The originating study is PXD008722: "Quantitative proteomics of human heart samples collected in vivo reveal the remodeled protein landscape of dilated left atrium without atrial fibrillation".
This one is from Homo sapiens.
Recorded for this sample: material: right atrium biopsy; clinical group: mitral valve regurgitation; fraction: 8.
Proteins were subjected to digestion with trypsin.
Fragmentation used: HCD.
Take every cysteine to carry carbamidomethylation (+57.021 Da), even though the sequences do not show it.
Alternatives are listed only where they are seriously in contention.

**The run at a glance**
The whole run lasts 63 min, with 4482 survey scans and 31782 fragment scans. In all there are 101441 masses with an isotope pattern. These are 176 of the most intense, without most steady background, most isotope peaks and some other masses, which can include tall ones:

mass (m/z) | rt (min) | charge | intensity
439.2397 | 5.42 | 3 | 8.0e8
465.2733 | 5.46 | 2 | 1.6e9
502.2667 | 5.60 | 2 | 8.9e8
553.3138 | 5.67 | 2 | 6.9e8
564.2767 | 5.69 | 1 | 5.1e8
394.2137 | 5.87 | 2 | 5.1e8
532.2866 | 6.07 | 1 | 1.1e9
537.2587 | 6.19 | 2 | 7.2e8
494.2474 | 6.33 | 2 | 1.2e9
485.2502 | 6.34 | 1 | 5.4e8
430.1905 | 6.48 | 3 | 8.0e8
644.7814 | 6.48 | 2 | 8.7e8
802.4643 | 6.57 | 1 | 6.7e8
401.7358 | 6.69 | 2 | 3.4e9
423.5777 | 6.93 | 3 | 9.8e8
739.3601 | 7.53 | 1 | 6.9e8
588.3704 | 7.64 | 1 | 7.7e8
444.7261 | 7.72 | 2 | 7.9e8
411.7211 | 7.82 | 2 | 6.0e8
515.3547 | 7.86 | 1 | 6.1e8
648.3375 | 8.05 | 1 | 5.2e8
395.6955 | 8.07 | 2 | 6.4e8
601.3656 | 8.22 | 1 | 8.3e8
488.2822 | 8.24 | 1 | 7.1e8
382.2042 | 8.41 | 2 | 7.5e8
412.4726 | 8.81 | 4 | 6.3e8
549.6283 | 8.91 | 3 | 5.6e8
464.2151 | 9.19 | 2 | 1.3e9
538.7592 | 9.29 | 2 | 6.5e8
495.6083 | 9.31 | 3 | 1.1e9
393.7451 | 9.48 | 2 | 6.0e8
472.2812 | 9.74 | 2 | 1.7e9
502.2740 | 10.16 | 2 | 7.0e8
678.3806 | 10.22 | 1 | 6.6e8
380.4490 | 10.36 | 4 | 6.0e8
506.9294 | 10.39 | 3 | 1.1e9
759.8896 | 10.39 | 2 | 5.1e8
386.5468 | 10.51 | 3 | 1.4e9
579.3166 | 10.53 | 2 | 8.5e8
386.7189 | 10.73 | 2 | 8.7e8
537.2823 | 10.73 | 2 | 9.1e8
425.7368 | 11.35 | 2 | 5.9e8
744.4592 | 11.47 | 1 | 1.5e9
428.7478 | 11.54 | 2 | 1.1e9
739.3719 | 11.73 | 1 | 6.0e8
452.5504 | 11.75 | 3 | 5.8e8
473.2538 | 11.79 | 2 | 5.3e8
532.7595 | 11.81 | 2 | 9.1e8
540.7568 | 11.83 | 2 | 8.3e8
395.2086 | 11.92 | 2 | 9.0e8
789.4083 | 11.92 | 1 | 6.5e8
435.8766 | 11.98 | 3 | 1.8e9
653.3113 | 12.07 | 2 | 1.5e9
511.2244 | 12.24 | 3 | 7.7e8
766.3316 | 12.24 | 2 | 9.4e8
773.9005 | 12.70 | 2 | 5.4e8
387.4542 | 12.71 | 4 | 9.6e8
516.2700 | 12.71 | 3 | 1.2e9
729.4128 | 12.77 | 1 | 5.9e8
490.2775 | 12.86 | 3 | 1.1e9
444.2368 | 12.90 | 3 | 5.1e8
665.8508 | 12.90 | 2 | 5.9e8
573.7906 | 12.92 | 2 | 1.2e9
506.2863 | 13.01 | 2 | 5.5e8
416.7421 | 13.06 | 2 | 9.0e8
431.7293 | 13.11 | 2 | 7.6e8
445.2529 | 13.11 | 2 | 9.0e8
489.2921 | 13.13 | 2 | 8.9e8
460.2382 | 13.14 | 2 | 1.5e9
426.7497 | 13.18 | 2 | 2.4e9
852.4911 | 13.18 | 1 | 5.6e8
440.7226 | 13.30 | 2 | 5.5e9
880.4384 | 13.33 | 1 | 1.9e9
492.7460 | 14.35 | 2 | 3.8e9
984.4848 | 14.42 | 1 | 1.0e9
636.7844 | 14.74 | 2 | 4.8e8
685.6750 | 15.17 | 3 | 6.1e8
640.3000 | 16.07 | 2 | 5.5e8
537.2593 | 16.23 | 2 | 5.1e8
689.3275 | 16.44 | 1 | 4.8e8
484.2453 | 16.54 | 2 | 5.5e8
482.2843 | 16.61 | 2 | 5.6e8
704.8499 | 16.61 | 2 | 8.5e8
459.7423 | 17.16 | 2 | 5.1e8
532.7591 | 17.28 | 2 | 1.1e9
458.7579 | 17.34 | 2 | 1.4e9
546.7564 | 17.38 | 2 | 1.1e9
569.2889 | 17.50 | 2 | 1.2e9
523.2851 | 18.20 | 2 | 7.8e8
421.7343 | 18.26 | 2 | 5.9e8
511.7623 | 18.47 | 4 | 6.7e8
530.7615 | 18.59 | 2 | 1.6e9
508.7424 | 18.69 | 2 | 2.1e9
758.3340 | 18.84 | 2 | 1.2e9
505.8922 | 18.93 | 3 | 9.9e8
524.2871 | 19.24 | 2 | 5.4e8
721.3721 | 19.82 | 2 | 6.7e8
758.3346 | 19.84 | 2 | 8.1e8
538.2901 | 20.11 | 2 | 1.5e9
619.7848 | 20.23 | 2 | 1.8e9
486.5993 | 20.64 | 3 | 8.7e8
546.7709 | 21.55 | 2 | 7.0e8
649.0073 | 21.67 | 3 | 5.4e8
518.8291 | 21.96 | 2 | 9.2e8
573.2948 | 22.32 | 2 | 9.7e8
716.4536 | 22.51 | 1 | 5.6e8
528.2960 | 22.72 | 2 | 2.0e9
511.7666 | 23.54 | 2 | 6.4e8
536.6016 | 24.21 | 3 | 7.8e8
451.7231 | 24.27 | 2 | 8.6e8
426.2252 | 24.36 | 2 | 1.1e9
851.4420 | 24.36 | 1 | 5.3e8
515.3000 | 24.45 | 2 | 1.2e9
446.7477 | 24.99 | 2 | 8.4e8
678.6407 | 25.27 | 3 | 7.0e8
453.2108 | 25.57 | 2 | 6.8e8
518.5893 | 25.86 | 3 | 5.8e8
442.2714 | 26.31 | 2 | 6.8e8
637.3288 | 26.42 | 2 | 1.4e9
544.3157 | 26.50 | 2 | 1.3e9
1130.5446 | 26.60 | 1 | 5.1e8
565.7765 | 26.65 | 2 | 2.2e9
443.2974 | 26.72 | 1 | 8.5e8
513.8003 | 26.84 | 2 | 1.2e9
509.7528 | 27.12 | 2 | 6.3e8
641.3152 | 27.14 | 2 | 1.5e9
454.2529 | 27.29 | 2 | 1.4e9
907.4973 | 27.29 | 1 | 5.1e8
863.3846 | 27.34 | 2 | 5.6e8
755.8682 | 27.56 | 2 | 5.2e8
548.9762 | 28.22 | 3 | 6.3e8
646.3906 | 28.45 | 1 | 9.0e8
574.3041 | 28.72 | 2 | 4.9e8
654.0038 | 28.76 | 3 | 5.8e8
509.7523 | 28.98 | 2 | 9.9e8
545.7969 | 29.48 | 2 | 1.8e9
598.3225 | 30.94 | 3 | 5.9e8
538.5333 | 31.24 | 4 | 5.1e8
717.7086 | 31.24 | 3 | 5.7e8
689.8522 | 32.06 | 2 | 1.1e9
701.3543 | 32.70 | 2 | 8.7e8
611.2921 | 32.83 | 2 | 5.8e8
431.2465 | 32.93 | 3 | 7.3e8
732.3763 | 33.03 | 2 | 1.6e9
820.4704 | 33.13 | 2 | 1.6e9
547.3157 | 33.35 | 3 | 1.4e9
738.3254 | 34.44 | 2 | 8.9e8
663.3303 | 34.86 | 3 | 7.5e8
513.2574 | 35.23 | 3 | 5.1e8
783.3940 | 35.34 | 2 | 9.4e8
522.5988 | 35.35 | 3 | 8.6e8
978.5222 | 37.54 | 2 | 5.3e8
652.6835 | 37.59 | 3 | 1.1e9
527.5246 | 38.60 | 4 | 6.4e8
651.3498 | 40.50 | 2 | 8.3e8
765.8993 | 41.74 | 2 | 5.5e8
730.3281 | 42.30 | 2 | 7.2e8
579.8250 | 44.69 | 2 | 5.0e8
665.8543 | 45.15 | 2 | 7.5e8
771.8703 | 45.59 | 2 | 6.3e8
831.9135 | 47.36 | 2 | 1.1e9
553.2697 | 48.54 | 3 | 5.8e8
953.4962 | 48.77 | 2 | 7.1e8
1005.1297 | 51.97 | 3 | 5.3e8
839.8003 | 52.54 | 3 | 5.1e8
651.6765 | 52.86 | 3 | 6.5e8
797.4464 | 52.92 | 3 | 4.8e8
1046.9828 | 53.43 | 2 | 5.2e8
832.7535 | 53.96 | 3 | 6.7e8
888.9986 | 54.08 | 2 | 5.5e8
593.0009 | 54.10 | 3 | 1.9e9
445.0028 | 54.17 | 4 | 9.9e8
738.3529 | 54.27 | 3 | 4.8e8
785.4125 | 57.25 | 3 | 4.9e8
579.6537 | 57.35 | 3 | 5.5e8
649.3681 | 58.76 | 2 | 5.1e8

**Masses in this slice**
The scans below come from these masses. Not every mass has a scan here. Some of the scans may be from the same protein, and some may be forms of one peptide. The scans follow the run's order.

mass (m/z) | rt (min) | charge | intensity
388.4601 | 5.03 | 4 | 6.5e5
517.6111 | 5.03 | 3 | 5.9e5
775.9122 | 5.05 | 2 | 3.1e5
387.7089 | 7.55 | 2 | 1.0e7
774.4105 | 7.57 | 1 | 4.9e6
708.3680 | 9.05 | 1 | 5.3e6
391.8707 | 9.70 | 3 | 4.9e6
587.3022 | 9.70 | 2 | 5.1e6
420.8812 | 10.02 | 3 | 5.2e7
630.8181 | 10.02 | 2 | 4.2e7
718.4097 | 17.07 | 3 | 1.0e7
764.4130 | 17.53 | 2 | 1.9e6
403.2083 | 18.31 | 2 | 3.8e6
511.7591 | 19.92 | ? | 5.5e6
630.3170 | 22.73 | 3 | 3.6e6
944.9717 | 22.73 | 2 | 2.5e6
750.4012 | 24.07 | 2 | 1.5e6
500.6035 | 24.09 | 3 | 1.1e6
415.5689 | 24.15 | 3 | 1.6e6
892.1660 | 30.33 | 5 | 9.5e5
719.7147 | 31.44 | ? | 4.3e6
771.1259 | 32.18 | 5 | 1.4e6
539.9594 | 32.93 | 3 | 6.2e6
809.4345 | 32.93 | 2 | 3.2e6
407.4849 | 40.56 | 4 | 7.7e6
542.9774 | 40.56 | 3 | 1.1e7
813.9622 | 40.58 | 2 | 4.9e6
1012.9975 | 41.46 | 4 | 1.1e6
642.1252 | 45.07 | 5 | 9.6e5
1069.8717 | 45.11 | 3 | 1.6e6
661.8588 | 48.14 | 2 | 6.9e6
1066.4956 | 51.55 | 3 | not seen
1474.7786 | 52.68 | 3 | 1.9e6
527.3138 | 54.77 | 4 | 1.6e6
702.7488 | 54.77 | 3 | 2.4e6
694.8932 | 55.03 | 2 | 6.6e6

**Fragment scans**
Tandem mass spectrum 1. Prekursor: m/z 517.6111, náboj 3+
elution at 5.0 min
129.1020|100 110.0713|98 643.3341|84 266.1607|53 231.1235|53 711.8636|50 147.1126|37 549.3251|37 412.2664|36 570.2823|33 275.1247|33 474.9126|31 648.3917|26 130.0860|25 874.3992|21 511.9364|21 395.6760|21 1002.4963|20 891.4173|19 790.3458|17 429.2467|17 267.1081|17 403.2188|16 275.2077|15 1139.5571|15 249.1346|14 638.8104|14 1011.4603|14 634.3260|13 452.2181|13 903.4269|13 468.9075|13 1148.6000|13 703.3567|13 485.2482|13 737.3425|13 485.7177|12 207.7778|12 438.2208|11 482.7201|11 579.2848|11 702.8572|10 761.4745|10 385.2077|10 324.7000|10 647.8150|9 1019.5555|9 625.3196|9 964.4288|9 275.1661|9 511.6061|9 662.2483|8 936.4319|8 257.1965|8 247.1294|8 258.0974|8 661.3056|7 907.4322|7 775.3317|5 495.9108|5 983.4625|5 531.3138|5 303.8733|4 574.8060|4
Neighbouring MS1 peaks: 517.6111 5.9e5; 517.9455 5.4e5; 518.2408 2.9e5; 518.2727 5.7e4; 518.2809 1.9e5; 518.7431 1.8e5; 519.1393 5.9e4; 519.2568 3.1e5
Identified fragments: 110.0713 (immonium H) | 129.1020 (y(1)-H2O) | 130.0860 (y(1)-NH3) | 147.1126 (y(1)) | 247.1294 (HH-CO internal) | 249.1346 (b(2)-NH3) | 257.1965 (y(2)-H2O) | 266.1607 (b(2)) | 267.1081 (HE internal) | 275.1247 (HH internal) | 275.1661 (y(4)^2+) | 275.2077 (y(2)) | 324.7000 (y(5)^2+) | 385.2077 (b(3)-H2O) | 395.6760 (b(6)^2+) | 403.2188 (b(3)) | 412.2664 (y(3)) | 452.2181 (b(7)^2+) | 474.9126 (y(11)^3+) | 511.6061 (p-H2O^3+) | 511.9364 (p-NH3^3+) | 531.3138 (y(4)-H2O) | 549.3251 (y(4)) | 570.2823 (b(9)^2+) | 574.8060 (y(9)^2+) | 634.3260 (y(10)-H2O^2+) | 638.8104 (b(10)^2+) | 643.3341 (y(10)^2+) | 648.3917 (y(5)) | 661.3056 (b(5)) | 702.8572 (b(11)^2+) | 703.3567 (y(11)-NH3^2+) | 711.8636 (y(11)^2+) | 761.4745 (y(6)) | 790.3458 (b(6)) | 903.4269 (b(7)) | 1002.4963 (b(8)) | 1019.5555 (y(8)) | 1139.5571 (b(9)) | 1148.6000 (y(9))
Best candidate: KHHEEEIVHHKK
ID confidence: 99%
Runners-up: none close
Protein: ATPase inhibitor, mitochondrial (ATP5IF1, Q9UII2)

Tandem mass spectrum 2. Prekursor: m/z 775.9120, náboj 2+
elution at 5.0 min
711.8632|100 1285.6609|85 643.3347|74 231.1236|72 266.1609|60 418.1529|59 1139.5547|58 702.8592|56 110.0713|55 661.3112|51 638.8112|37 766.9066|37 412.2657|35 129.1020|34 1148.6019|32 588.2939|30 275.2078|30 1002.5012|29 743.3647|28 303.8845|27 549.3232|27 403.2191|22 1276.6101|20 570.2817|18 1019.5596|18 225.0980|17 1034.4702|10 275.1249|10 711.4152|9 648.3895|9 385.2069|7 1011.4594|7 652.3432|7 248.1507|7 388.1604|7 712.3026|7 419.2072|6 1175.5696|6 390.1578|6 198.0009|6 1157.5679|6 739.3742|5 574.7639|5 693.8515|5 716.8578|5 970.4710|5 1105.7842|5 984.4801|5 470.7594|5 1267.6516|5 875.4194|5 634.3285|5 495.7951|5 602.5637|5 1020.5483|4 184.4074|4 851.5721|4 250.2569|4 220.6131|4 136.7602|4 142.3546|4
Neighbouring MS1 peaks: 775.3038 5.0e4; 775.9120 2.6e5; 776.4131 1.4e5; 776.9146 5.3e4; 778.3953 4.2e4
Same neutral mass as scan 1, in a different charge state and at about the same time. Recurring here: that scan's y(2), y(3), y(4), y(5), y(8), y(9), y(10)^2+ and y(11)^2+.
Identified fragments: 110.0713 (immonium H) | 129.1020 (y(1)-H2O) | 248.1507 (b(2)-H2O) | 266.1609 (b(2)) | 275.1249 (HH internal) | 275.2078 (y(2)) | 385.2069 (b(3)-H2O) | 403.2191 (b(3)) | 412.2657 (y(3)) | 549.3232 (y(4)) | 570.2817 (b(9)^2+) | 634.3285 (y(10)-H2O^2+) | 638.8112 (b(10)^2+) | 643.3347 (y(10)^2+) | 648.3895 (y(5)) | 693.8515 (b(11)-H2O^2+) | 702.8592 (b(11)^2+) | 711.8632 (y(11)^2+) | 766.9066 (p-H2O^2+) | 984.4801 (b(8)-H2O) | 1002.5012 (b(8)) | 1019.5596 (y(8)) | 1139.5547 (b(9)) | 1148.6019 (y(9)) | 1267.6516 (y(10)-H2O) | 1276.6101 (b(10)) | 1285.6609 (y(10))
Best candidate: KHHEEEIVHHKK
ID confidence: 99%
Runners-up: none close
Protein: ATPase inhibitor, mitochondrial (ATP5IF1, Q9UII2)

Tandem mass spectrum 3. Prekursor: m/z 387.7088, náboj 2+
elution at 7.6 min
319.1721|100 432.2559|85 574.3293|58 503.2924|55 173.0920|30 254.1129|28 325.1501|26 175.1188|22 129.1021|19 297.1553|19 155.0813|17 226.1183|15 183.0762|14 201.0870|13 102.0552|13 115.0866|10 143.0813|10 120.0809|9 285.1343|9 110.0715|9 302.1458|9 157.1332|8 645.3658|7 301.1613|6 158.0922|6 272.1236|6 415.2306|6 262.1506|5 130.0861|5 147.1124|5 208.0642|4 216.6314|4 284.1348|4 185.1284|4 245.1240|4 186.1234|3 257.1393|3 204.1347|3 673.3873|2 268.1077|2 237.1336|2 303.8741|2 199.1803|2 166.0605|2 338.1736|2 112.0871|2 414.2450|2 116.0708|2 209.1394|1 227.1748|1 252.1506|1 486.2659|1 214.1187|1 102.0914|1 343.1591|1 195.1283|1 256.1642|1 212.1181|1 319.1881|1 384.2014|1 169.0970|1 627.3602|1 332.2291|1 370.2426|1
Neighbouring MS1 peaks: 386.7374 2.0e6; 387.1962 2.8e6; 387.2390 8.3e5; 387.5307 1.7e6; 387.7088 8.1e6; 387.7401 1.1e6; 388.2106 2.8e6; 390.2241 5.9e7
Identified fragments: 102.0552 (a(1)) | 112.0871 (immonium R-NH3) | 115.0866 (AA-CO internal) | 143.0813 (AA internal) | 157.1332 (AL-CO internal) | 158.0922 (y(1)-NH3) | 173.0920 (a(2)) | 175.1188 (y(1)) | 183.0762 (b(2)-H2O) | 185.1284 (AL internal) | 201.0870 (b(2)) | 214.1187 (AAA internal) | 216.6314 (y(4)^2+) | 245.1240 (y(2)-NH3) | 252.1506 (y(5)^2+) | 254.1129 (b(3)-H2O) | 256.1642 (AAL internal) | 262.1506 (y(2)) | 272.1236 (b(3)) | 301.1613 (y(3)-H2O) | 302.1458 (y(3)-NH3) | 319.1721 (y(3)) | 325.1501 (b(4)-H2O) | 343.1591 (b(4)) | 414.2450 (y(4)-H2O) | 415.2306 (y(4)-NH3) | 432.2559 (y(4)) | 486.2659 (y(5)-NH3) | 503.2924 (y(5)) | 574.3293 (y(6)) | 627.3602 (y(7)-H2O) | 645.3658 (y(7))
Best candidate: EAAALGSR
ID confidence: 99%
Runners-up: none close
Protein: V-type proton ATPase subunit G 1 (ATP6V1G1, O75348)

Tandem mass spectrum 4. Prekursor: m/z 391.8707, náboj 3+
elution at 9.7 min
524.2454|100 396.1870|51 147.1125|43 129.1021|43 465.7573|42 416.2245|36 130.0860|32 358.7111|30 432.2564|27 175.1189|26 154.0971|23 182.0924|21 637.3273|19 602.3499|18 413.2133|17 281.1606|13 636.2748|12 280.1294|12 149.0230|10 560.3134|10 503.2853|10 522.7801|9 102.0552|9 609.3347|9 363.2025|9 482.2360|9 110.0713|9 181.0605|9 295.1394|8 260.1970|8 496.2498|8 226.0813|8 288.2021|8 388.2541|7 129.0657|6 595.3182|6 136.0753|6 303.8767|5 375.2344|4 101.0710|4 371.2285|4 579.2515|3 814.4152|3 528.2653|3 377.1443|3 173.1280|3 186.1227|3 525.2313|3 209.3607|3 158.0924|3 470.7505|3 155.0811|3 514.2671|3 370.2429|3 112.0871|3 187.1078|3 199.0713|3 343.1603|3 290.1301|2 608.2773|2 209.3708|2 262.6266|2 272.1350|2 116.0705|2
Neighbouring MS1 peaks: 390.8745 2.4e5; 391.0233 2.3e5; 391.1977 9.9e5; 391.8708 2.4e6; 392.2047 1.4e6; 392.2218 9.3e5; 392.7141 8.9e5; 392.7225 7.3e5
Identified fragments: 102.0552 (a(1)) | 112.0871 (immonium R-NH3) | 158.0924 (y(1)-NH3) | 175.1189 (y(1)) | 226.0813 (b(2)-H2O) | 288.2021 (y(2)) | 343.1603 (b(3)) | 358.7111 (y(7)^2+) | 375.2344 (y(3)) | 416.2245 (y(8)^2+) | 432.2564 (y(4)) | 465.7573 (y(9)^2+) | 514.2671 (y(10)-NH3^2+) | 522.7801 (y(10)^2+) | 560.3134 (y(6)) | 814.4152 (y(8)-NH3)
Best candidate: ENVDRGAGSIR
ID confidence: 99%
Runners-up: none close
Protein: ATPase inhibitor, mitochondrial (ATP5IF1, Q9UII2)

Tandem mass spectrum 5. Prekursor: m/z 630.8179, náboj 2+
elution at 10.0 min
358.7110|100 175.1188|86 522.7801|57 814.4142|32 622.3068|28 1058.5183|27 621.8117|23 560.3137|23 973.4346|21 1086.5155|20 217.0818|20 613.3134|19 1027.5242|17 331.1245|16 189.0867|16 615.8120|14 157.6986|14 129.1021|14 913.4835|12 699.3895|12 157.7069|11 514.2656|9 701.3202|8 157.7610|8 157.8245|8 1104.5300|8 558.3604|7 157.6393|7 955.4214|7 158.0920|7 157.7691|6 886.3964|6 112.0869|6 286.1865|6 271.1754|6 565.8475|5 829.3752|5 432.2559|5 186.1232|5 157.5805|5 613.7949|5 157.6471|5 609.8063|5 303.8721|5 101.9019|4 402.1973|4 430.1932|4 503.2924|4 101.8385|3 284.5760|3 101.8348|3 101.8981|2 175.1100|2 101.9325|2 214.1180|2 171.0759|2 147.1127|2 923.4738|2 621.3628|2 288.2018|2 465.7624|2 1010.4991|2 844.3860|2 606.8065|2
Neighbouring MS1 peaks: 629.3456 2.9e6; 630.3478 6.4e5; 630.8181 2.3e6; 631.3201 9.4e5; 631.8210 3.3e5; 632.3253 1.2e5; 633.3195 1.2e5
Relative to scan 4, the neutral mass is about 87.03 Da heavier. The peaks in common include scan 4's y(1), y(2), y(4), y(6), y(7)^2+, y(9)^2+ and y(10)^2+. Shifted by that mass: scan 4's b(3) to 430.1932 (b(4) here).
Identified fragments: 112.0869 (immonium R-NH3) | 158.0920 (y(1)-NH3) | 175.1188 (y(1)) | 186.1232 (NV-CO internal) | 189.0867 (a(2)) | 214.1180 (NV internal) | 217.0818 (b(2)) | 271.1754 (y(2)-NH3) | 288.2018 (y(2)) | 331.1245 (b(3)) | 358.7110 (y(7)^2+) | 402.1973 (a(4)) | 430.1932 (b(4)) | 432.2559 (y(4)) | 465.7624 (y(9)^2+) | 503.2924 (y(5)) | 514.2656 (y(10)-NH3^2+) | 522.7801 (y(10)^2+) | 560.3137 (y(6)) | 621.8117 (p-H2O^2+) | 622.3068 (p-NH3^2+) | 699.3895 (y(7)-NH3) | 701.3202 (b(6)) | 814.4142 (y(8)-NH3) | 829.3752 (b(8)) | 886.3964 (b(9)) | 913.4835 (y(9)-NH3) | 955.4214 (b(10)-H2O) | 973.4346 (b(10)) | 1027.5242 (y(10)-NH3) | 1058.5183 (a(11)) | 1086.5155 (b(11))
Best candidate: SENVDRGAGSIR
ID confidence: 99%
Runners-up: none close
Protein: ATPase inhibitor, mitochondrial (ATP5IF1, Q9UII2)

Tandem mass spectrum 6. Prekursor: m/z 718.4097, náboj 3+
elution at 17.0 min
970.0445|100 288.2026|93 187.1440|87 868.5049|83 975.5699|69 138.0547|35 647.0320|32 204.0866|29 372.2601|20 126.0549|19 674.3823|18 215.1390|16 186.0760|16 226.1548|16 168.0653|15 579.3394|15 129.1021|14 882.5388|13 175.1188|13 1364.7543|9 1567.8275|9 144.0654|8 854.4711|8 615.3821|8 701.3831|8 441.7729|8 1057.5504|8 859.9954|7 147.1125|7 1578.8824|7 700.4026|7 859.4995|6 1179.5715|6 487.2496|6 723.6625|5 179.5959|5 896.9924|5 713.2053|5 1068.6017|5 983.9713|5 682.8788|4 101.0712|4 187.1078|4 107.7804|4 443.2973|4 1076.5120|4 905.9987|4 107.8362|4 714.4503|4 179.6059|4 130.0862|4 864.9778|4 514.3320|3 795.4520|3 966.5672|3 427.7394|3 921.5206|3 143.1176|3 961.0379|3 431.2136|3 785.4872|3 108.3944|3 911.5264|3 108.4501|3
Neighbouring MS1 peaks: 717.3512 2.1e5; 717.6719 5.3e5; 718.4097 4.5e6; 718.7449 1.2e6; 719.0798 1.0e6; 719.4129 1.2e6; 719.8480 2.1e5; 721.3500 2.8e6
Identified fragments: -
Best candidate: unknown

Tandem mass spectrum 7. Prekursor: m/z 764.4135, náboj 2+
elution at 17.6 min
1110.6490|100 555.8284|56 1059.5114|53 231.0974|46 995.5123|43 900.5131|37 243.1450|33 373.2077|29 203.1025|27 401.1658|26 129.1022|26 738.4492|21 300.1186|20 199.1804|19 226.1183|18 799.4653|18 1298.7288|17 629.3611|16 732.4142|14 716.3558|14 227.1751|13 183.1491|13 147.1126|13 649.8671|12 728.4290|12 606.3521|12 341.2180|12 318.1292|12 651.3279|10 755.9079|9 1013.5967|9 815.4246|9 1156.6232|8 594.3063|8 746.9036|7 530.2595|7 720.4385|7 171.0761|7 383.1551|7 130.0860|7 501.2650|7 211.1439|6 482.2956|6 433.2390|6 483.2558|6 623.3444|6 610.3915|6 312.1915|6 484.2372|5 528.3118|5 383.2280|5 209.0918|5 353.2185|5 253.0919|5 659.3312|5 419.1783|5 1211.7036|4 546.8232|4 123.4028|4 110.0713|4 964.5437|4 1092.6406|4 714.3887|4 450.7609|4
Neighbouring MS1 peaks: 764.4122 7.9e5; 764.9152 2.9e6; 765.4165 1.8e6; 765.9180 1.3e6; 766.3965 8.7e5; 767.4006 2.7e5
Identified fragments: 129.1022 (y(1)-H2O) | 130.0860 (y(1)-NH3) | 147.1126 (y(1)) | 199.1804 (a(2)) | 227.1751 (b(2)) | 341.2180 (b(3)) | 433.2390 (y(5)) | 530.2595 (y(11)^2+) | 594.3063 (y(12)^2+) | 651.3279 (y(13)^2+) | 659.3312 (y(7)) | 716.3558 (y(8)) | 732.4142 (p-CH4SO^2+) | 815.4246 (y(9)) | 995.5123 (y(11)-CH4SO) | 1059.5114 (y(11))
Best candidate: LINKPM(ox)VGPEAGGTK
ID confidence: 99%
Runners-up: none close
Protein: STE20-like serine/threonine-protein kinase (SLK, Q9H2G2)

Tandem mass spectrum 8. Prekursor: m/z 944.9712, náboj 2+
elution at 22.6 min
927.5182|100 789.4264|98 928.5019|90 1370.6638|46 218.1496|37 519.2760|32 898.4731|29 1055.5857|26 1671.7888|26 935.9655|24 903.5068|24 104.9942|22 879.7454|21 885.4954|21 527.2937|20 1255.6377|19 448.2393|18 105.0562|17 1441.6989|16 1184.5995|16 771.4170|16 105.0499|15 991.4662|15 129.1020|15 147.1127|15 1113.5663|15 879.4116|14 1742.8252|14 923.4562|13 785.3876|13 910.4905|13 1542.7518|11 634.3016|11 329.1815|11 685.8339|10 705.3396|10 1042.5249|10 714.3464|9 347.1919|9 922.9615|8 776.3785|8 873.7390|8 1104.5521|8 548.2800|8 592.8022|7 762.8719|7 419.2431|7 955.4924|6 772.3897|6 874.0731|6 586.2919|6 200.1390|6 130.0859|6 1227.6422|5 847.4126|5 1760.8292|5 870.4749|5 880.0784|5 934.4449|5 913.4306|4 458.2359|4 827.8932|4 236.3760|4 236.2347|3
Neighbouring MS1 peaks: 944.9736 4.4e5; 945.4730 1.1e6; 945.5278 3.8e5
Identified fragments: 129.1020 (y(1)-H2O) | 130.0859 (y(1)-NH3) | 147.1127 (y(1)) | 200.1390 (y(2)-H2O) | 218.1496 (y(2)) | 329.1815 (y(3)-H2O) | 347.1919 (y(3)) | 448.2393 (y(4)) | 458.2359 (b(4)) | 519.2760 (y(5)) | 548.2800 (b(11)-H2O^2+) | 586.2919 (b(5)) | 592.8022 (b(12)^2+) | 634.3016 (y(6)) | 685.8339 (b(14)^2+) | 705.3396 (y(7)) | 714.3464 (b(6)) | 762.8719 (b(16)-H2O^2+) | 776.3785 (y(8)) | 785.3876 (b(7)) | 847.4126 (y(9)) | 870.4749 (a(8)) | 898.4731 (b(8)) | 934.4449 (y(10)) | 935.9655 (p-H2O^2+) | 955.4924 (b(9)) | 991.4662 (y(11)) | 1042.5249 (b(10)) | 1104.5521 (y(12)) | 1113.5663 (b(11)) | 1184.5995 (b(12)) | 1227.6422 (a(13)) | 1255.6377 (b(13)) | 1370.6638 (b(14)) | 1441.6989 (b(15)) | 1542.7518 (b(16)) | 1671.7888 (b(17)) | 1742.8252 (b(18))
Best candidate: TREAQQALGSAAADATEAK
ID confidence: 99%
Runners-up: none close
Protein: Laminin subunit gamma-1 (LAMC1, P11047)

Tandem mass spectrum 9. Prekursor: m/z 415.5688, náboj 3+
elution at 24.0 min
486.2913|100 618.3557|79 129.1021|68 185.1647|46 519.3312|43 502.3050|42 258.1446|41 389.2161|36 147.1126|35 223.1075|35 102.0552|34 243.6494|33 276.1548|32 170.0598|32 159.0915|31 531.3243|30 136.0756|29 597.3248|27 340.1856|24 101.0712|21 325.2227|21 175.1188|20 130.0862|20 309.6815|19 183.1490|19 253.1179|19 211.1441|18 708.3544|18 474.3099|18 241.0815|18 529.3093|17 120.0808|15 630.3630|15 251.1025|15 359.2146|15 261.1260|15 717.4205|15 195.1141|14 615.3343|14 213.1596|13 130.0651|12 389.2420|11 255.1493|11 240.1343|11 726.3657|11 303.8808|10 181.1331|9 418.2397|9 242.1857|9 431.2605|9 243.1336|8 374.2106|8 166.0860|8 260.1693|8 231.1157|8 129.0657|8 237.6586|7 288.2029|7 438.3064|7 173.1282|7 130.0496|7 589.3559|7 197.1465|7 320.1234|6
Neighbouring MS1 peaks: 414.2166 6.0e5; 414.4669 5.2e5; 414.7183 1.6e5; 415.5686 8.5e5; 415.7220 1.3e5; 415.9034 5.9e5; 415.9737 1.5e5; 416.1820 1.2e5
Identified fragments: 101.0712 (immonium Q) | 102.0552 (immonium E) | 129.1021 (y(1)-H2O) | 130.0862 (y(1)-NH3) | 147.1126 (y(1)) | 195.1141 (b(3)^2+) | 242.1857 (b(2)) | 243.6494 (y(4)^2+) | 258.1446 (y(2)-H2O) | 276.1548 (y(2)) | 325.2227 (b(3)-CH4SO) | 340.1856 (EPL internal) | 374.2106 (LM(ox)L internal) | 389.2420 (y(3)) | 438.3064 (b(4)-CH4SO) | 474.3099 (a(4)) | 486.2913 (y(4)) | 502.3050 (b(4)) | 597.3248 (y(5)-H2O) | 615.3343 (y(5)) | 630.3630 (b(5)) | 726.3657 (y(6)-NH3)
Best candidate: KLM(ox)LQEPLEK
ID confidence: 99%
Runners-up: none close
Protein: Cytochrome c oxidase assembly protein COX19 (COX19, Q49B96)

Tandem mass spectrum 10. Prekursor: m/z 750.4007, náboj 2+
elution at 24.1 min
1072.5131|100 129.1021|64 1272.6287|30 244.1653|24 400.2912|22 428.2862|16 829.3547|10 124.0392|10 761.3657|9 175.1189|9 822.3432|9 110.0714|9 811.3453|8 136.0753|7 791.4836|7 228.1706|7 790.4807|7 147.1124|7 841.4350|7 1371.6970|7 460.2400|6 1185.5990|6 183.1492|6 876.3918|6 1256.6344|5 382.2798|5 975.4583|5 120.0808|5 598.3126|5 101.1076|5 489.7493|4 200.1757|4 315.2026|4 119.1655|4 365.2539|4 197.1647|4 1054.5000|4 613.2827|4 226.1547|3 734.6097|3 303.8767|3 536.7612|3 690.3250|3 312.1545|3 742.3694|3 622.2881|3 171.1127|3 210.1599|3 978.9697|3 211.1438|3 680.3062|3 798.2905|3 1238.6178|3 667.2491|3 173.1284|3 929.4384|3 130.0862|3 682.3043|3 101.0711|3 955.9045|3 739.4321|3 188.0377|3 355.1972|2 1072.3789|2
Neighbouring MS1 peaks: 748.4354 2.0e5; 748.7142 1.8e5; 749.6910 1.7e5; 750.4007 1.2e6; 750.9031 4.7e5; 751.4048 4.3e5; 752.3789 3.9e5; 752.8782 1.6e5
Identified fragments: 101.1076 (a(1)) | 129.1021 (y(1)-H2O) | 130.0862 (y(1)-NH3) | 147.1124 (y(1)) | 200.1757 (a(2)) | 210.1599 (b(2)-H2O) | 211.1438 (b(2)-NH3) | 226.1547 (y(2)-H2O) | 228.1706 (b(2)) | 244.1653 (y(2)) | 312.1545 (PVD internal) | 315.2026 (b(3)) | 355.1972 (y(3)-H2O) | 400.2912 (a(4)) | 428.2862 (b(4)) | 460.2400 (y(4)) | 536.7612 (y(10)^2+) | 613.2827 (PVDATE internal) | 690.3250 (y(6)) | 739.4321 (b(7)) | 761.3657 (y(7)) | 876.3918 (y(8)) | 975.4583 (y(9)) | 1054.5000 (y(10)-H2O) | 1072.5131 (y(10)) | 1185.5990 (y(11)) | 1238.6178 (b(12)-H2O) | 1256.6344 (b(12)) | 1272.6287 (y(12)) | 1371.6970 (y(13))
Best candidate: KVSIPVDATESEPK
ID confidence: 99%
Runners-up: none close
Protein: Cotranscriptional regulator ARB2A (ARB2A, Q8WUF8)

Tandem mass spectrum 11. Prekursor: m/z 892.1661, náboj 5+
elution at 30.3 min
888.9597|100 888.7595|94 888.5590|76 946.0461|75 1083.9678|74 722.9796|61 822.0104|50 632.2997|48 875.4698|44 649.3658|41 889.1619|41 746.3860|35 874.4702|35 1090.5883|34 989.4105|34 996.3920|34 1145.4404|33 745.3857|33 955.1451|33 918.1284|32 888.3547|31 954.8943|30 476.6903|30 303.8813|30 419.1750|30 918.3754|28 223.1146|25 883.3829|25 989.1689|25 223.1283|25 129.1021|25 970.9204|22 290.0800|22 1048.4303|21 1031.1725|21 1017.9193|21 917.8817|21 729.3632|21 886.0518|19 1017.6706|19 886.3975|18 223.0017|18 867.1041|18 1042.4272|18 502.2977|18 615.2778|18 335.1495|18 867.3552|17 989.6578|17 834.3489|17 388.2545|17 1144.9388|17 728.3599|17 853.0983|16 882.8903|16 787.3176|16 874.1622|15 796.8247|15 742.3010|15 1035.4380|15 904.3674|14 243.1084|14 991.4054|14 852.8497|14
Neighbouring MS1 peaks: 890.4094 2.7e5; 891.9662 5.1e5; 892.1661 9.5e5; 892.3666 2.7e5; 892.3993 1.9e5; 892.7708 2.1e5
Identified fragments: 290.0800 (b(2)) | 335.1495 (y(2)) | 419.1750 (y(6)^2+) | 476.6903 (y(7)^2+) | 722.9796 (y(18)^3+) | 742.3010 (y(11)^2+) | 787.3176 (b(6)) | 822.0104 (y(20)^3+) | 888.3547 (p-NH3^5+) | 888.5590 (p-NH3^5+ 13C) | 888.7595 (p-NH3^5+ 13C2) | 888.9597 (p-NH3^5+ 13C3) | 946.0461 (y(23)^3+) | 970.9204 (y(16)^2+) | 991.4054 (b(8)) | 996.3920 (b(17)^2+) | 1035.4380 (y(17)^2+) | 1048.4303 (b(9)) | 1083.9678 (y(18)^2+) | 1144.9388 (b(19)^2+) | 1145.4404 (b(19)^2+ 13C)
Best candidate: CEVNHFGFGPEGCKPCDCHPEGSLSLQCKDDGRCECR picked at isotope +2
ID confidence: 90%
Runners-up: none close
Protein: Laminin subunit gamma-1 (LAMC1, P11047)

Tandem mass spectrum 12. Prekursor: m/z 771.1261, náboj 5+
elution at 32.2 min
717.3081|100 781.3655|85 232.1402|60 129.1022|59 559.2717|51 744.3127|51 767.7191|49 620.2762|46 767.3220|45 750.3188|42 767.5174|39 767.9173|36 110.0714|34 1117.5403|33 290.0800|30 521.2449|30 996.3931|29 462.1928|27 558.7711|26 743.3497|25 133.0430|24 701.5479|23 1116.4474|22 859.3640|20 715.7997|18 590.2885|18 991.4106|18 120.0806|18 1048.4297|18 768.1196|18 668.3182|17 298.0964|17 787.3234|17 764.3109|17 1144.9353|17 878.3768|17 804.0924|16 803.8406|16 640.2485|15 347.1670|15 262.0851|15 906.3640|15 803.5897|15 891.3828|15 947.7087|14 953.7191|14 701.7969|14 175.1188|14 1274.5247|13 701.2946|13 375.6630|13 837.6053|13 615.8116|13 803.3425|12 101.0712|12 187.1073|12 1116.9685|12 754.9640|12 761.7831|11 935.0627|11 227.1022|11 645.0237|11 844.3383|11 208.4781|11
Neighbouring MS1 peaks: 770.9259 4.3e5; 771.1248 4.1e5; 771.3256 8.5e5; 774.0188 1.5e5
Identified fragments: 101.0712 (immonium Q) | 110.0714 (immonium H) | 120.0806 (immonium F) | 133.0430 (a(1)) | 175.1188 (y(1)) | 227.1022 (PE internal) | 232.1402 (y(2)) | 262.0851 (a(2)) | 290.0800 (b(2)) | 298.0964 (CH internal) | 347.1670 (y(3)) | 375.6630 (y(6)^2+) | 462.1928 (y(4)) | 521.2449 (y(14)^3+) | 590.2885 (y(5)) | 620.2762 (y(16)^3+) | 640.2485 (b(5)) | 668.3182 (y(12)^2+) | 744.3127 (y(19)^3+) | 750.3188 (y(6)) | 767.3220 (p-NH3^5+) | 767.5174 (p-NH3^5+ 13C) | 767.7191 (p-NH3^5+ 13C2) | 767.9173 (p-NH3^5+ 13C3) | 781.3655 (y(14)^2+) | 787.3234 (b(6)) | 844.3383 (b(7)) | 859.3640 (y(22)^3+) | 878.3768 (y(7)) | 953.7191 (b(25)^3+) | 991.4106 (b(8)) | 996.3931 (b(17)^2+) | 1048.4297 (b(9)) | 1144.9353 (b(19)^2+) | 1274.5247 (b(11))
Best candidate: CEVNHFGFGPEGCKPCDCHPEGSLSLQCKDDGR picked at isotope +2
ID confidence: 99%
Runners-up: none close
Protein: Laminin subunit gamma-1 (LAMC1, P11047)

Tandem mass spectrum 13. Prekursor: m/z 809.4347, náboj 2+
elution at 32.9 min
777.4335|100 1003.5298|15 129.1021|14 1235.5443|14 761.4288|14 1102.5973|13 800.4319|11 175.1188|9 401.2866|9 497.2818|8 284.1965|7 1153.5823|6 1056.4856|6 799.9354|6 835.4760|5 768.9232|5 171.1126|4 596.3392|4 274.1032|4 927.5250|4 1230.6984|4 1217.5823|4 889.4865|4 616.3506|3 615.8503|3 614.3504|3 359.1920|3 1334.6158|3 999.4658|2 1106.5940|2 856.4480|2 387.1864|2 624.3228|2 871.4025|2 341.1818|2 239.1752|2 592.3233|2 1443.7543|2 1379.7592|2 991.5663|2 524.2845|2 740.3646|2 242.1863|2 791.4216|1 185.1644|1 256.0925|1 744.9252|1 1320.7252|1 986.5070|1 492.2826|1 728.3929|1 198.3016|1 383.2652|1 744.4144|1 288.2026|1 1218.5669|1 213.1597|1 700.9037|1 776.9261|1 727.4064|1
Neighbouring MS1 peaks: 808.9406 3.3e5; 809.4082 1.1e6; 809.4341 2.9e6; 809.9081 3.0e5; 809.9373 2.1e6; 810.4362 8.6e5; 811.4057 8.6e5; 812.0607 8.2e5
Identified fragments: 175.1188 (y(1)) | 242.1863 (b(2)) | 288.2026 (y(2)) | 401.2866 (y(3)) | 492.2826 (y(8)-CH4SO^2+) | 524.2845 (y(8)^2+) | 592.3233 (y(10)-CH4SO^2+) | 624.3228 (y(10)^2+) | 727.4064 (b(6)) | 777.4335 (p-CH4SO^2+) | 800.4319 (p-H2O^2+) | 856.4480 (b(7)) | 1153.5823 (b(10)-CH4SO) | 1217.5823 (b(10)) | 1379.7592 (b(12)-CH4SO) | 1443.7543 (b(12))
Best candidate: LKEAEREVM(ox)DLLR
ID confidence: 90%
Runners-up: none close
Protein: Laminin subunit gamma-1 (LAMC1, P11047)

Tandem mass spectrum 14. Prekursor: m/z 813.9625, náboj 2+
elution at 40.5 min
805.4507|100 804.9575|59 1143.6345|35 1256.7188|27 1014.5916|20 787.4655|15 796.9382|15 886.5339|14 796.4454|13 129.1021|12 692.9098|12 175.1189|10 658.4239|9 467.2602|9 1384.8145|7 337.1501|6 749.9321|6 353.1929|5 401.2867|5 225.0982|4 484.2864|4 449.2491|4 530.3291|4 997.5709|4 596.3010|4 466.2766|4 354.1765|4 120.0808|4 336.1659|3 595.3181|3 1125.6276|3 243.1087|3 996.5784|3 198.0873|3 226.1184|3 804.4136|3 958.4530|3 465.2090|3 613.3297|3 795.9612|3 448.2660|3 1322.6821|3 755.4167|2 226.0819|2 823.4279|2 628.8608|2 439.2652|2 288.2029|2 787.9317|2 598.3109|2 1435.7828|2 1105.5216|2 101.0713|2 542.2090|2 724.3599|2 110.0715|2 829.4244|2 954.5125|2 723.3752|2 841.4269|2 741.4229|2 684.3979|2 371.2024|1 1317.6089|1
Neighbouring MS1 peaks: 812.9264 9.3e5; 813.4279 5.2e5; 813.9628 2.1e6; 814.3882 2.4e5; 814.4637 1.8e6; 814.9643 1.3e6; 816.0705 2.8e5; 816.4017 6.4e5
Identified fragments: 101.0713 (a(1)) | 175.1189 (y(1)) | 225.0982 (b(2)-H2O) | 226.0819 (b(2)-NH3) | 243.1087 (b(2)) | 288.2029 (y(2)) | 353.1929 (b(3)-H2O) | 354.1765 (b(3)-NH3) | 371.2024 (b(3)) | 401.2867 (y(3)) | 466.2766 (b(4)-H2O) | 467.2602 (b(4)-NH3) | 484.2864 (b(4)) | 530.3291 (y(4)) | 595.3181 (b(5)-H2O) | 596.3010 (b(5)-NH3) | 613.3297 (b(5)) | 628.8608 (y(10)^2+) | 658.4239 (y(5)) | 684.3979 (y(11)-NH3^2+) | 692.9098 (y(11)^2+) | 723.3752 (b(6)-H2O) | 724.3599 (b(6)-NH3) | 741.4229 (y(12)-NH3^2+) | 749.9321 (y(12)^2+) | 787.4655 (y(6)) | 804.9575 (p-H2O^2+) | 805.4507 (p-NH3^2+) | 823.4279 (b(7)-NH3) | 886.5339 (y(7)) | 996.5784 (y(8)-H2O) | 997.5709 (y(8)-NH3) | 1014.5916 (y(8)) | 1125.6276 (y(9)-H2O) | 1143.6345 (y(9)) | 1256.7188 (y(10)) | 1322.6821 (b(11)-NH3) | 1384.8145 (y(11)) | 1435.7828 (b(12)-NH3)
Best candidate: QNKLEQVEKELLR
ID confidence: 99%
Runners-up: none close
Protein: ATP synthase peripheral stalk subunit OSCP, mitochondrial (ATP5PO, P48047)

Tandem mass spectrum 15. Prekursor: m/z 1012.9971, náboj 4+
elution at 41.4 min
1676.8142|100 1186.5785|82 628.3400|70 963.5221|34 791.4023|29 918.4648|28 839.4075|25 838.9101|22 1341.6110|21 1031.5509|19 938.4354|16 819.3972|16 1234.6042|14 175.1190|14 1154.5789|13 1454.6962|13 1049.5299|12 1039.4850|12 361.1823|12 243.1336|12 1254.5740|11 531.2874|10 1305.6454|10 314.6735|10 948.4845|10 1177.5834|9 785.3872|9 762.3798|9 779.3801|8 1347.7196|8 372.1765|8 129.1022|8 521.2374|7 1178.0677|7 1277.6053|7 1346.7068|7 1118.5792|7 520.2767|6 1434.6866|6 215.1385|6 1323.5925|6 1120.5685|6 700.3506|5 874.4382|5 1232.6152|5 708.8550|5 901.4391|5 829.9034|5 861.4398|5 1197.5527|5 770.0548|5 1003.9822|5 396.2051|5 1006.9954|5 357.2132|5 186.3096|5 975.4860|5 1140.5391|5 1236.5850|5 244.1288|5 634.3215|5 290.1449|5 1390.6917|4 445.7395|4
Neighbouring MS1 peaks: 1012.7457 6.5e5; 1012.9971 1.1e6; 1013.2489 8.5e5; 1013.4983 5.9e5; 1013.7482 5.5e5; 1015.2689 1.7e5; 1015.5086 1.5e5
Identified fragments: -
Best candidate: none found

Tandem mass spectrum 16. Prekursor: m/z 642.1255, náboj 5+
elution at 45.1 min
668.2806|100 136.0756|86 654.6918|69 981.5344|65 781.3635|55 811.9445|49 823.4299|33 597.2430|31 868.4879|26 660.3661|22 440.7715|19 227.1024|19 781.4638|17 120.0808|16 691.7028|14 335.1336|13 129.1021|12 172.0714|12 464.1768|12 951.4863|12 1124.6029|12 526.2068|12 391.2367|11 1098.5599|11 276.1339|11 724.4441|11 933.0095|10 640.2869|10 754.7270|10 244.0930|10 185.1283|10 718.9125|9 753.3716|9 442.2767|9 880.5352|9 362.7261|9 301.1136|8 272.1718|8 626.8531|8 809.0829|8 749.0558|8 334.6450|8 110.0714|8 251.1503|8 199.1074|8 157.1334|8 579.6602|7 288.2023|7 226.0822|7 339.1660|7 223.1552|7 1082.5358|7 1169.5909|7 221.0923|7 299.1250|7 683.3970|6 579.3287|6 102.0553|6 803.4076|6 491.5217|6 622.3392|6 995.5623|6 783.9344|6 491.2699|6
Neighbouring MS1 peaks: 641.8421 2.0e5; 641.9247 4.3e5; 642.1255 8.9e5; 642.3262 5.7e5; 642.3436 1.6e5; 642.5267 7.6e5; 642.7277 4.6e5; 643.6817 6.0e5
Identified fragments: 102.0553 (immonium E) | 110.0714 (immonium H) | 136.0756 (immonium Y) | 157.1334 (AI-CO internal) | 172.0714 (GN internal) | 185.1283 (AI internal) | 199.1074 (EP-CO internal) | 221.0923 (YG internal) | 223.1552 (a(2)) | 226.0822 (NE-H2O internal) | 227.1024 (EP internal) | 244.0930 (NE internal) | 251.1503 (b(2)) | 272.1718 (y(2)) | 299.1250 (b(5)^2+) | 301.1136 (GNE internal) | 334.6450 (b(6)^2+) | 335.1336 (YGN internal) | 362.7261 (y(7)^2+) | 391.2367 (y(8)^2+) | 440.7715 (y(9)^2+) | 442.2767 (y(4)) | 464.1768 (YGNE internal) | 526.2068 (b(4)) | 579.3287 (y(17)^3+) | 579.6602 (y(17)^3+ 13C) | 597.2430 (b(5)) | 622.3392 (y(18)^3+) | 626.8531 (y(12)^2+) | 640.2869 (a(6)) | 654.6918 (y(19)^3+) | 668.2806 (b(6)) | 683.3970 (y(13)^2+) | 718.9125 (y(14)^2+) | 724.4441 (y(7)) | 753.3716 (a(7)) | 754.7270 (y(22)^3+) | 781.3635 (b(7)) | 781.4638 (y(8)) | 809.0829 (y(23)^3+) | 811.9445 (y(16)^2+) | 868.4879 (y(17)^2+) | 880.5352 (y(9)) | 933.0095 (y(18)^2+) | 981.5344 (y(19)^2+) | 995.5623 (y(10)) | 1124.6029 (y(11))
Best candidate: HIDCAAIYGNEPEIGEALKEDVGPGKAVPR picked at isotope +1
ID confidence: 98%
Runners-up: none close
Protein: Aldo-keto reductase family 1 member A1 (AKR1A1, P14550)

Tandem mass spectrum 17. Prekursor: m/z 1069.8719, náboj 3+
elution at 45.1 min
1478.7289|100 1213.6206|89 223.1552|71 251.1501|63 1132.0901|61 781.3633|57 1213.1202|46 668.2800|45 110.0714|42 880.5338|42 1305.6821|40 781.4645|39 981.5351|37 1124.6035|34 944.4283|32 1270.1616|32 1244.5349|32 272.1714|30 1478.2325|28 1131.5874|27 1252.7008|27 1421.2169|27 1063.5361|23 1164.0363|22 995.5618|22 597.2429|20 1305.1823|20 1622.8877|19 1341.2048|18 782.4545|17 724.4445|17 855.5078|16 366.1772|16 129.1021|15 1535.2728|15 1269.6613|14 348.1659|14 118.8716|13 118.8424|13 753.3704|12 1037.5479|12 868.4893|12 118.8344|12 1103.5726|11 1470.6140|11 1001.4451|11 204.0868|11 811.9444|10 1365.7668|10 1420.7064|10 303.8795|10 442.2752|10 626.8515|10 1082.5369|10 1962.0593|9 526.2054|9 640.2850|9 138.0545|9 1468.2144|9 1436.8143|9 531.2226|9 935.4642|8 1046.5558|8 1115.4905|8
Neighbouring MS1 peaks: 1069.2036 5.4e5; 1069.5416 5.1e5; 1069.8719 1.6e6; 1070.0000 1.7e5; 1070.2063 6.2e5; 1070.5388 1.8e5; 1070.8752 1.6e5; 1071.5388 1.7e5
Identified fragments: 110.0714 (immonium H) | 223.1552 (a(2)) | 251.1501 (b(2)) | 272.1714 (y(2)) | 348.1659 (b(3)-H2O) | 366.1772 (b(3)) | 442.2752 (y(4)) | 526.2054 (b(4)) | 597.2429 (b(5)) | 626.8515 (y(12)^2+) | 640.2850 (a(6)) | 668.2800 (b(6)) | 724.4445 (y(7)) | 753.3704 (a(7)) | 781.3633 (b(7)) | 781.4645 (y(8)) | 811.9444 (y(16)^2+) | 868.4893 (y(17)^2+) | 880.5338 (y(9)) | 944.4283 (b(8)) | 981.5351 (y(19)^2+) | 995.5618 (y(10)) | 1001.4451 (b(9)) | 1037.5479 (y(20)-NH3^2+) | 1063.5361 (p-NH3^3+) | 1115.4905 (b(10)) | 1124.6035 (y(11)) | 1131.5874 (y(22)^2+) | 1132.0901 (y(22)^2+ 13C) | 1213.1202 (y(23)^2+) | 1213.6206 (y(23)^2+ 13C) | 1244.5349 (b(11)) | 1252.7008 (y(12)) | 1269.6613 (y(24)^2+) | 1270.1616 (y(24)^2+ 13C) | 1305.1823 (y(25)^2+) | 1305.6821 (y(25)^2+ 13C) | 1365.7668 (y(13)) | 1420.7064 (y(27)^2+) | 1421.2169 (y(27)^2+ 13C) | 1436.8143 (y(14)) | 1470.6140 (b(13)) | 1478.2325 (y(28)^2+) | 1478.7289 (y(28)^2+ 13C) | 1622.8877 (y(16)) | 1962.0593 (y(19))
Best candidate: HIDCAAIYGNEPEIGEALKEDVGPGKAVPR picked at isotope +2
ID confidence: 99%
Runners-up: none close
Protein: Aldo-keto reductase family 1 member A1 (AKR1A1, P14550)

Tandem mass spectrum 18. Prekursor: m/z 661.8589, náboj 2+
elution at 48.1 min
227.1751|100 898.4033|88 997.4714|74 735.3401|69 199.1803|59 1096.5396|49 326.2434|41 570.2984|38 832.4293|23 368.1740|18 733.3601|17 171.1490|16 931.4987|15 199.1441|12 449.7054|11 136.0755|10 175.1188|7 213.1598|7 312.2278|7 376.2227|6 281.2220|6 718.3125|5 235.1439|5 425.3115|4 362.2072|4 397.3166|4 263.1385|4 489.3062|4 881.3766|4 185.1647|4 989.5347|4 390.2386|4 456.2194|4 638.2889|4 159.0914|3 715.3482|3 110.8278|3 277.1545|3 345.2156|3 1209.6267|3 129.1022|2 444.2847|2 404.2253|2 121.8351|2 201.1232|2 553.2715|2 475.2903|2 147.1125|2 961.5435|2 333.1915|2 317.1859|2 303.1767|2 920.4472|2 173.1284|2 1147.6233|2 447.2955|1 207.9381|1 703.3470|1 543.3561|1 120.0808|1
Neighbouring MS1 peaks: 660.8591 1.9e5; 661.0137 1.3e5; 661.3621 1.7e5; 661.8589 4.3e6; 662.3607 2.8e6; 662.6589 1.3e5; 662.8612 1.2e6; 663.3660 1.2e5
Identified fragments: -
Best candidate: no confident match

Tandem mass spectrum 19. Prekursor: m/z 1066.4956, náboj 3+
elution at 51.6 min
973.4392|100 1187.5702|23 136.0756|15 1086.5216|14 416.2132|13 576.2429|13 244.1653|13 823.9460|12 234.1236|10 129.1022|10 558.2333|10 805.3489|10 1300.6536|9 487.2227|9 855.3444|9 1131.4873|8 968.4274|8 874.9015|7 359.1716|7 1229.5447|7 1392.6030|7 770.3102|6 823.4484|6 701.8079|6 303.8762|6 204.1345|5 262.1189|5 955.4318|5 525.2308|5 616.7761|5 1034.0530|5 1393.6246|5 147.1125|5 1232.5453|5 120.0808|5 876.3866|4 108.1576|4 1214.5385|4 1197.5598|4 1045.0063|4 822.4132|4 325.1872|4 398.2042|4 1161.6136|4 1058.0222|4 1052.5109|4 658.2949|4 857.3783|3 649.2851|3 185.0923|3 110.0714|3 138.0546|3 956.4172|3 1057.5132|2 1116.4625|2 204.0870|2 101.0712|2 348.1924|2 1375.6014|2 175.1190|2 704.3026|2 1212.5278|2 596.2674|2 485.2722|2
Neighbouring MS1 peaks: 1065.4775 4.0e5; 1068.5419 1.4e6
Identified fragments: -
Best candidate: no peptide assigned

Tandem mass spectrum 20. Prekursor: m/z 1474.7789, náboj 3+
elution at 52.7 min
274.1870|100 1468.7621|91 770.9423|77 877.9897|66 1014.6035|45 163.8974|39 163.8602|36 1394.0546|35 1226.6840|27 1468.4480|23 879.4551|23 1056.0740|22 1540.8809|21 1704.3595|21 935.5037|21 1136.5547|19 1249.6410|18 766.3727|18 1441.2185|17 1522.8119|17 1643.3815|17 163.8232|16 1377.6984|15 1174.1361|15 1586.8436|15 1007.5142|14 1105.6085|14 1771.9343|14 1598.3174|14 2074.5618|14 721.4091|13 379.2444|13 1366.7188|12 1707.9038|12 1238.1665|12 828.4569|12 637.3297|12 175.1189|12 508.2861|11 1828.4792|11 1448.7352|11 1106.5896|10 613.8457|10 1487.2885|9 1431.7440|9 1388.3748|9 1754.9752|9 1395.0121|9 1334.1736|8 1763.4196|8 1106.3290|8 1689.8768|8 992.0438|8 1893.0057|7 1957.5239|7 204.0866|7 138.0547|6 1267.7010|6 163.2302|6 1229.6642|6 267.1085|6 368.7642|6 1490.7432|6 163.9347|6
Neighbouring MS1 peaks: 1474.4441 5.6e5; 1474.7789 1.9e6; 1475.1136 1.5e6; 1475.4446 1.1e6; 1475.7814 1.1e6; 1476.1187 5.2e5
Identified fragments: 175.1189 (y(1)) | 267.1085 (HE internal) | 274.1870 (y(2)) | 379.2444 (b(3)) | 508.2861 (b(4)) | 613.8457 (y(11)^2+) | 637.3297 (b(5)) | 721.4091 (y(13)^2+) | 766.3727 (b(6)) | 770.9423 (y(14)^2+) | 828.4569 (y(15)^2+) | 877.9897 (y(16)^2+) | 879.4551 (b(7)) | 935.5037 (y(17)^2+) | 992.0438 (y(18)^2+) | 1007.5142 (b(8)) | 1014.6035 (y(9)) | 1056.0740 (y(19)^2+) | 1105.6085 (y(20)^2+) | 1136.5547 (b(9)) | 1174.1361 (y(21)^2+) | 1226.6840 (y(11)) | 1229.6642 (y(22)-NH3^2+) | 1238.1665 (y(22)^2+) | 1249.6410 (b(10)) | 1334.1736 (b(22)^2+) | 1366.7188 (y(24)^2+) | 1377.6984 (b(11)) | 1394.0546 (y(36)^3+) | 1431.7440 (y(37)^3+) | 1441.2185 (b(24)^2+) | 1448.7352 (b(12)) | 1468.4480 (p-H2O^3+) | 1468.7621 (p-NH3^3+) | 1487.2885 (y(26)^2+) | 1490.7432 (b(25)^2+) | 1522.8119 (y(27)^2+) | 1540.8809 (y(14)) | 1586.8436 (y(28)^2+) | 1598.3174 (b(27)^2+) | 1643.3815 (y(29)^2+) | 1689.8768 (b(14)) | 1704.3595 (b(29)^2+) | 1707.9038 (y(30)^2+) | 1754.9752 (y(16)) | 1763.4196 (y(31)-NH3^2+) | 1771.9343 (y(31)^2+) | 1828.4792 (y(32)^2+) | 1893.0057 (y(33)^2+) | 1957.5239 (y(34)^2+) | 2074.5618 (b(36)^2+)
Best candidate: KLHEEEIQELQAQIQEQHVQIDVDVSKPDLTAALRDVR picked at isotope +1
ID confidence: 99%
Runners-up: none close
Protein: Vimentin (VIM, P08670)

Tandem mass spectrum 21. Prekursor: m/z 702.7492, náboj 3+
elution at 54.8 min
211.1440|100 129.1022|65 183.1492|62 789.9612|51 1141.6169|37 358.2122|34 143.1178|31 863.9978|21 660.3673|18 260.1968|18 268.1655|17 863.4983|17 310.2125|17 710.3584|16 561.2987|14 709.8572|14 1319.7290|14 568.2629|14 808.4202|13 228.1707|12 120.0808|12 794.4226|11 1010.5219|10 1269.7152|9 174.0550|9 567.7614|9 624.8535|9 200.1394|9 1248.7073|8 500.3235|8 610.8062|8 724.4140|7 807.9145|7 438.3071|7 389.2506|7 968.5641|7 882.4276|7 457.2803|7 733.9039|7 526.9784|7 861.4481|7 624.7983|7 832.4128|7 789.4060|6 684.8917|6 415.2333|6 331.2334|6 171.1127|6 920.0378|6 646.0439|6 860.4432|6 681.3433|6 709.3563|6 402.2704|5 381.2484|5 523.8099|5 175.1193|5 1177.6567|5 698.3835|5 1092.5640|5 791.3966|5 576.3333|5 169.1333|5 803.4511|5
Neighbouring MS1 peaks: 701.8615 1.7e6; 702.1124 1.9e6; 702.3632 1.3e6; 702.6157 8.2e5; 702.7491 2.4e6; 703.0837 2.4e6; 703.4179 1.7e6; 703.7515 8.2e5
Identified fragments: 120.0808 (immonium F) | 143.1178 (a(2)) | 171.1127 (b(2)) | 260.1968 (y(2)) | 268.1655 (b(3)) | 310.2125 (PLV internal) | 331.2334 (y(3)) | 358.2122 (PLF internal) | 381.2484 (b(4)) | 402.2704 (y(4)) | 438.3071 (PLVK internal) | 457.2803 (FPLV internal) | 646.0439 (y(17)^3+) | 684.8917 (y(12)^2+) | 789.9612 (y(14)^2+) | 794.4226 (y(7)) | 863.4983 (y(15)^2+) | 863.9978 (y(15)^2+ 13C) | 920.0378 (y(16)^2+) | 968.5641 (y(17)^2+) | 1141.6169 (y(10)) | 1269.7152 (y(11))
Best candidate: GLPLFPLVKPHINFMAAKL
ID confidence: 99%
Runners-up: none close
Protein: Insulin-degrading enzyme (IDE, P14735)

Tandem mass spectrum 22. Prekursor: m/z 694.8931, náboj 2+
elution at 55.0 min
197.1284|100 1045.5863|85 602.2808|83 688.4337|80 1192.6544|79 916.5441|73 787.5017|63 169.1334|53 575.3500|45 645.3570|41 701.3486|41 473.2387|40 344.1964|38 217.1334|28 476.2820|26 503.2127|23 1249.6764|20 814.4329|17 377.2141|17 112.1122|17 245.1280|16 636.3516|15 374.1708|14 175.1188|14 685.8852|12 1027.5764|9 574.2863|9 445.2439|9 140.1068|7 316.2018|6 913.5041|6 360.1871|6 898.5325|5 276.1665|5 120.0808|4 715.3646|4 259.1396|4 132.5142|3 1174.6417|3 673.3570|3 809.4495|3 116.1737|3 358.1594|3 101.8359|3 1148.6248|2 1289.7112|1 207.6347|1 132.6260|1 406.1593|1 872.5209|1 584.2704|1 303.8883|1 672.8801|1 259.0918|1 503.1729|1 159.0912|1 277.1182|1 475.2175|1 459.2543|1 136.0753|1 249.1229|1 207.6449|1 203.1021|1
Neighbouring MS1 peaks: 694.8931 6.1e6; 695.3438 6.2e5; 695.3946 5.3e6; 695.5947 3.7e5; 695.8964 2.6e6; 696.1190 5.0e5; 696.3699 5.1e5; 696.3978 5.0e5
Identified fragments: -
Best candidate: unassigned

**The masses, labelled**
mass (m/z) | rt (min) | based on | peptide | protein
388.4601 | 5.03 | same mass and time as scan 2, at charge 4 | KHHEEEIVHHKK | ATP5IF1
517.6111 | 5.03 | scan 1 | KHHEEEIVHHKK | ATP5IF1
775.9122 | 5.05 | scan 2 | KHHEEEIVHHKK | ATP5IF1
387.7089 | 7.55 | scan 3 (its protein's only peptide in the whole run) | EAAALGSR | ATP6V1G1 (rests on one peptide)
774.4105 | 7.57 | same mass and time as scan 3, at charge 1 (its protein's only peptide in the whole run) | EAAALGSR | ATP6V1G1 (rests on one peptide)
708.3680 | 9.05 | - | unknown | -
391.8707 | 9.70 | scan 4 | ENVDRGAGSIR | ATP5IF1
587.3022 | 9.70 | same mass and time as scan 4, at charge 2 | ENVDRGAGSIR | ATP5IF1
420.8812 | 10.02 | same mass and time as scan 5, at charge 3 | SENVDRGAGSIR | ATP5IF1
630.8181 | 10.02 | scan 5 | SENVDRGAGSIR | ATP5IF1
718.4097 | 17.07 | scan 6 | unknown | -
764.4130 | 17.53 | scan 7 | LINKPM(ox)VGPEAGGTK | SLK
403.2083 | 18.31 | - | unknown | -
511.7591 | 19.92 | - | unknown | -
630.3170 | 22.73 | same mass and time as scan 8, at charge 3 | TREAQQALGSAAADATEAK | LAMC1
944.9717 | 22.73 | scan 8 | TREAQQALGSAAADATEAK | LAMC1
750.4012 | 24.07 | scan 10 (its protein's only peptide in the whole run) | KVSIPVDATESEPK | ARB2A (rests on one peptide)
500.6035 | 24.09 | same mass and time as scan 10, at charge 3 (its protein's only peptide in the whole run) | KVSIPVDATESEPK | ARB2A (rests on one peptide)
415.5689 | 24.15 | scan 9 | KLM(ox)LQEPLEK | COX19
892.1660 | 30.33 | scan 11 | CEVNHFGFGPEGCKPCDCHPEGSLSLQCKDDGRCECR picked at isotope +2 | LAMC1
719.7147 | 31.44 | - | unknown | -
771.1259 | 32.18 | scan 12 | CEVNHFGFGPEGCKPCDCHPEGSLSLQCKDDGR picked at isotope +2 | LAMC1
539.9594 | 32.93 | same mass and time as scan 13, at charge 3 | LKEAEREVM(ox)DLLR | LAMC1
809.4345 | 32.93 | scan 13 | LKEAEREVM(ox)DLLR | LAMC1
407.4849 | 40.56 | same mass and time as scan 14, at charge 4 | QNKLEQVEKELLR | ATP5PO
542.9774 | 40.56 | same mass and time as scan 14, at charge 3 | QNKLEQVEKELLR | ATP5PO
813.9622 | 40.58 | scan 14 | QNKLEQVEKELLR | ATP5PO
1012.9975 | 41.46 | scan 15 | unknown | -
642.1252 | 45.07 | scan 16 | HIDCAAIYGNEPEIGEALKEDVGPGKAVPR picked at isotope +1 | AKR1A1
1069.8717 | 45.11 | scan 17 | HIDCAAIYGNEPEIGEALKEDVGPGKAVPR picked at isotope +2 | AKR1A1
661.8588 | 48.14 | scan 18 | unknown | -
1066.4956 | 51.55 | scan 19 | unknown | -
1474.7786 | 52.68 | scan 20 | KLHEEEIQELQAQIQEQHVQIDVDVSKPDLTAALRDVR picked at isotope +1 | VIM
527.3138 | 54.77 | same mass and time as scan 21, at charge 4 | GLPLFPLVKPHINFMAAKL | IDE
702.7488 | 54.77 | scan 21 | GLPLFPLVKPHINFMAAKL | IDE
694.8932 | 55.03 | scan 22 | unknown | -

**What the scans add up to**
- Scans 1, 2, 4 and 5: 3 peptides of ATPase inhibitor, mitochondrial (ATP5IF1, Q9UII2). These scans cover residues 30-41 and 72-83 of its 106 residues.
- Scans 8, 11, 12 and 13: 4 peptides of Laminin subunit gamma-1 (LAMC1, P11047). These scans cover residues 968-1004, 1075-1087 and 1405-1423 of its 1609 residues.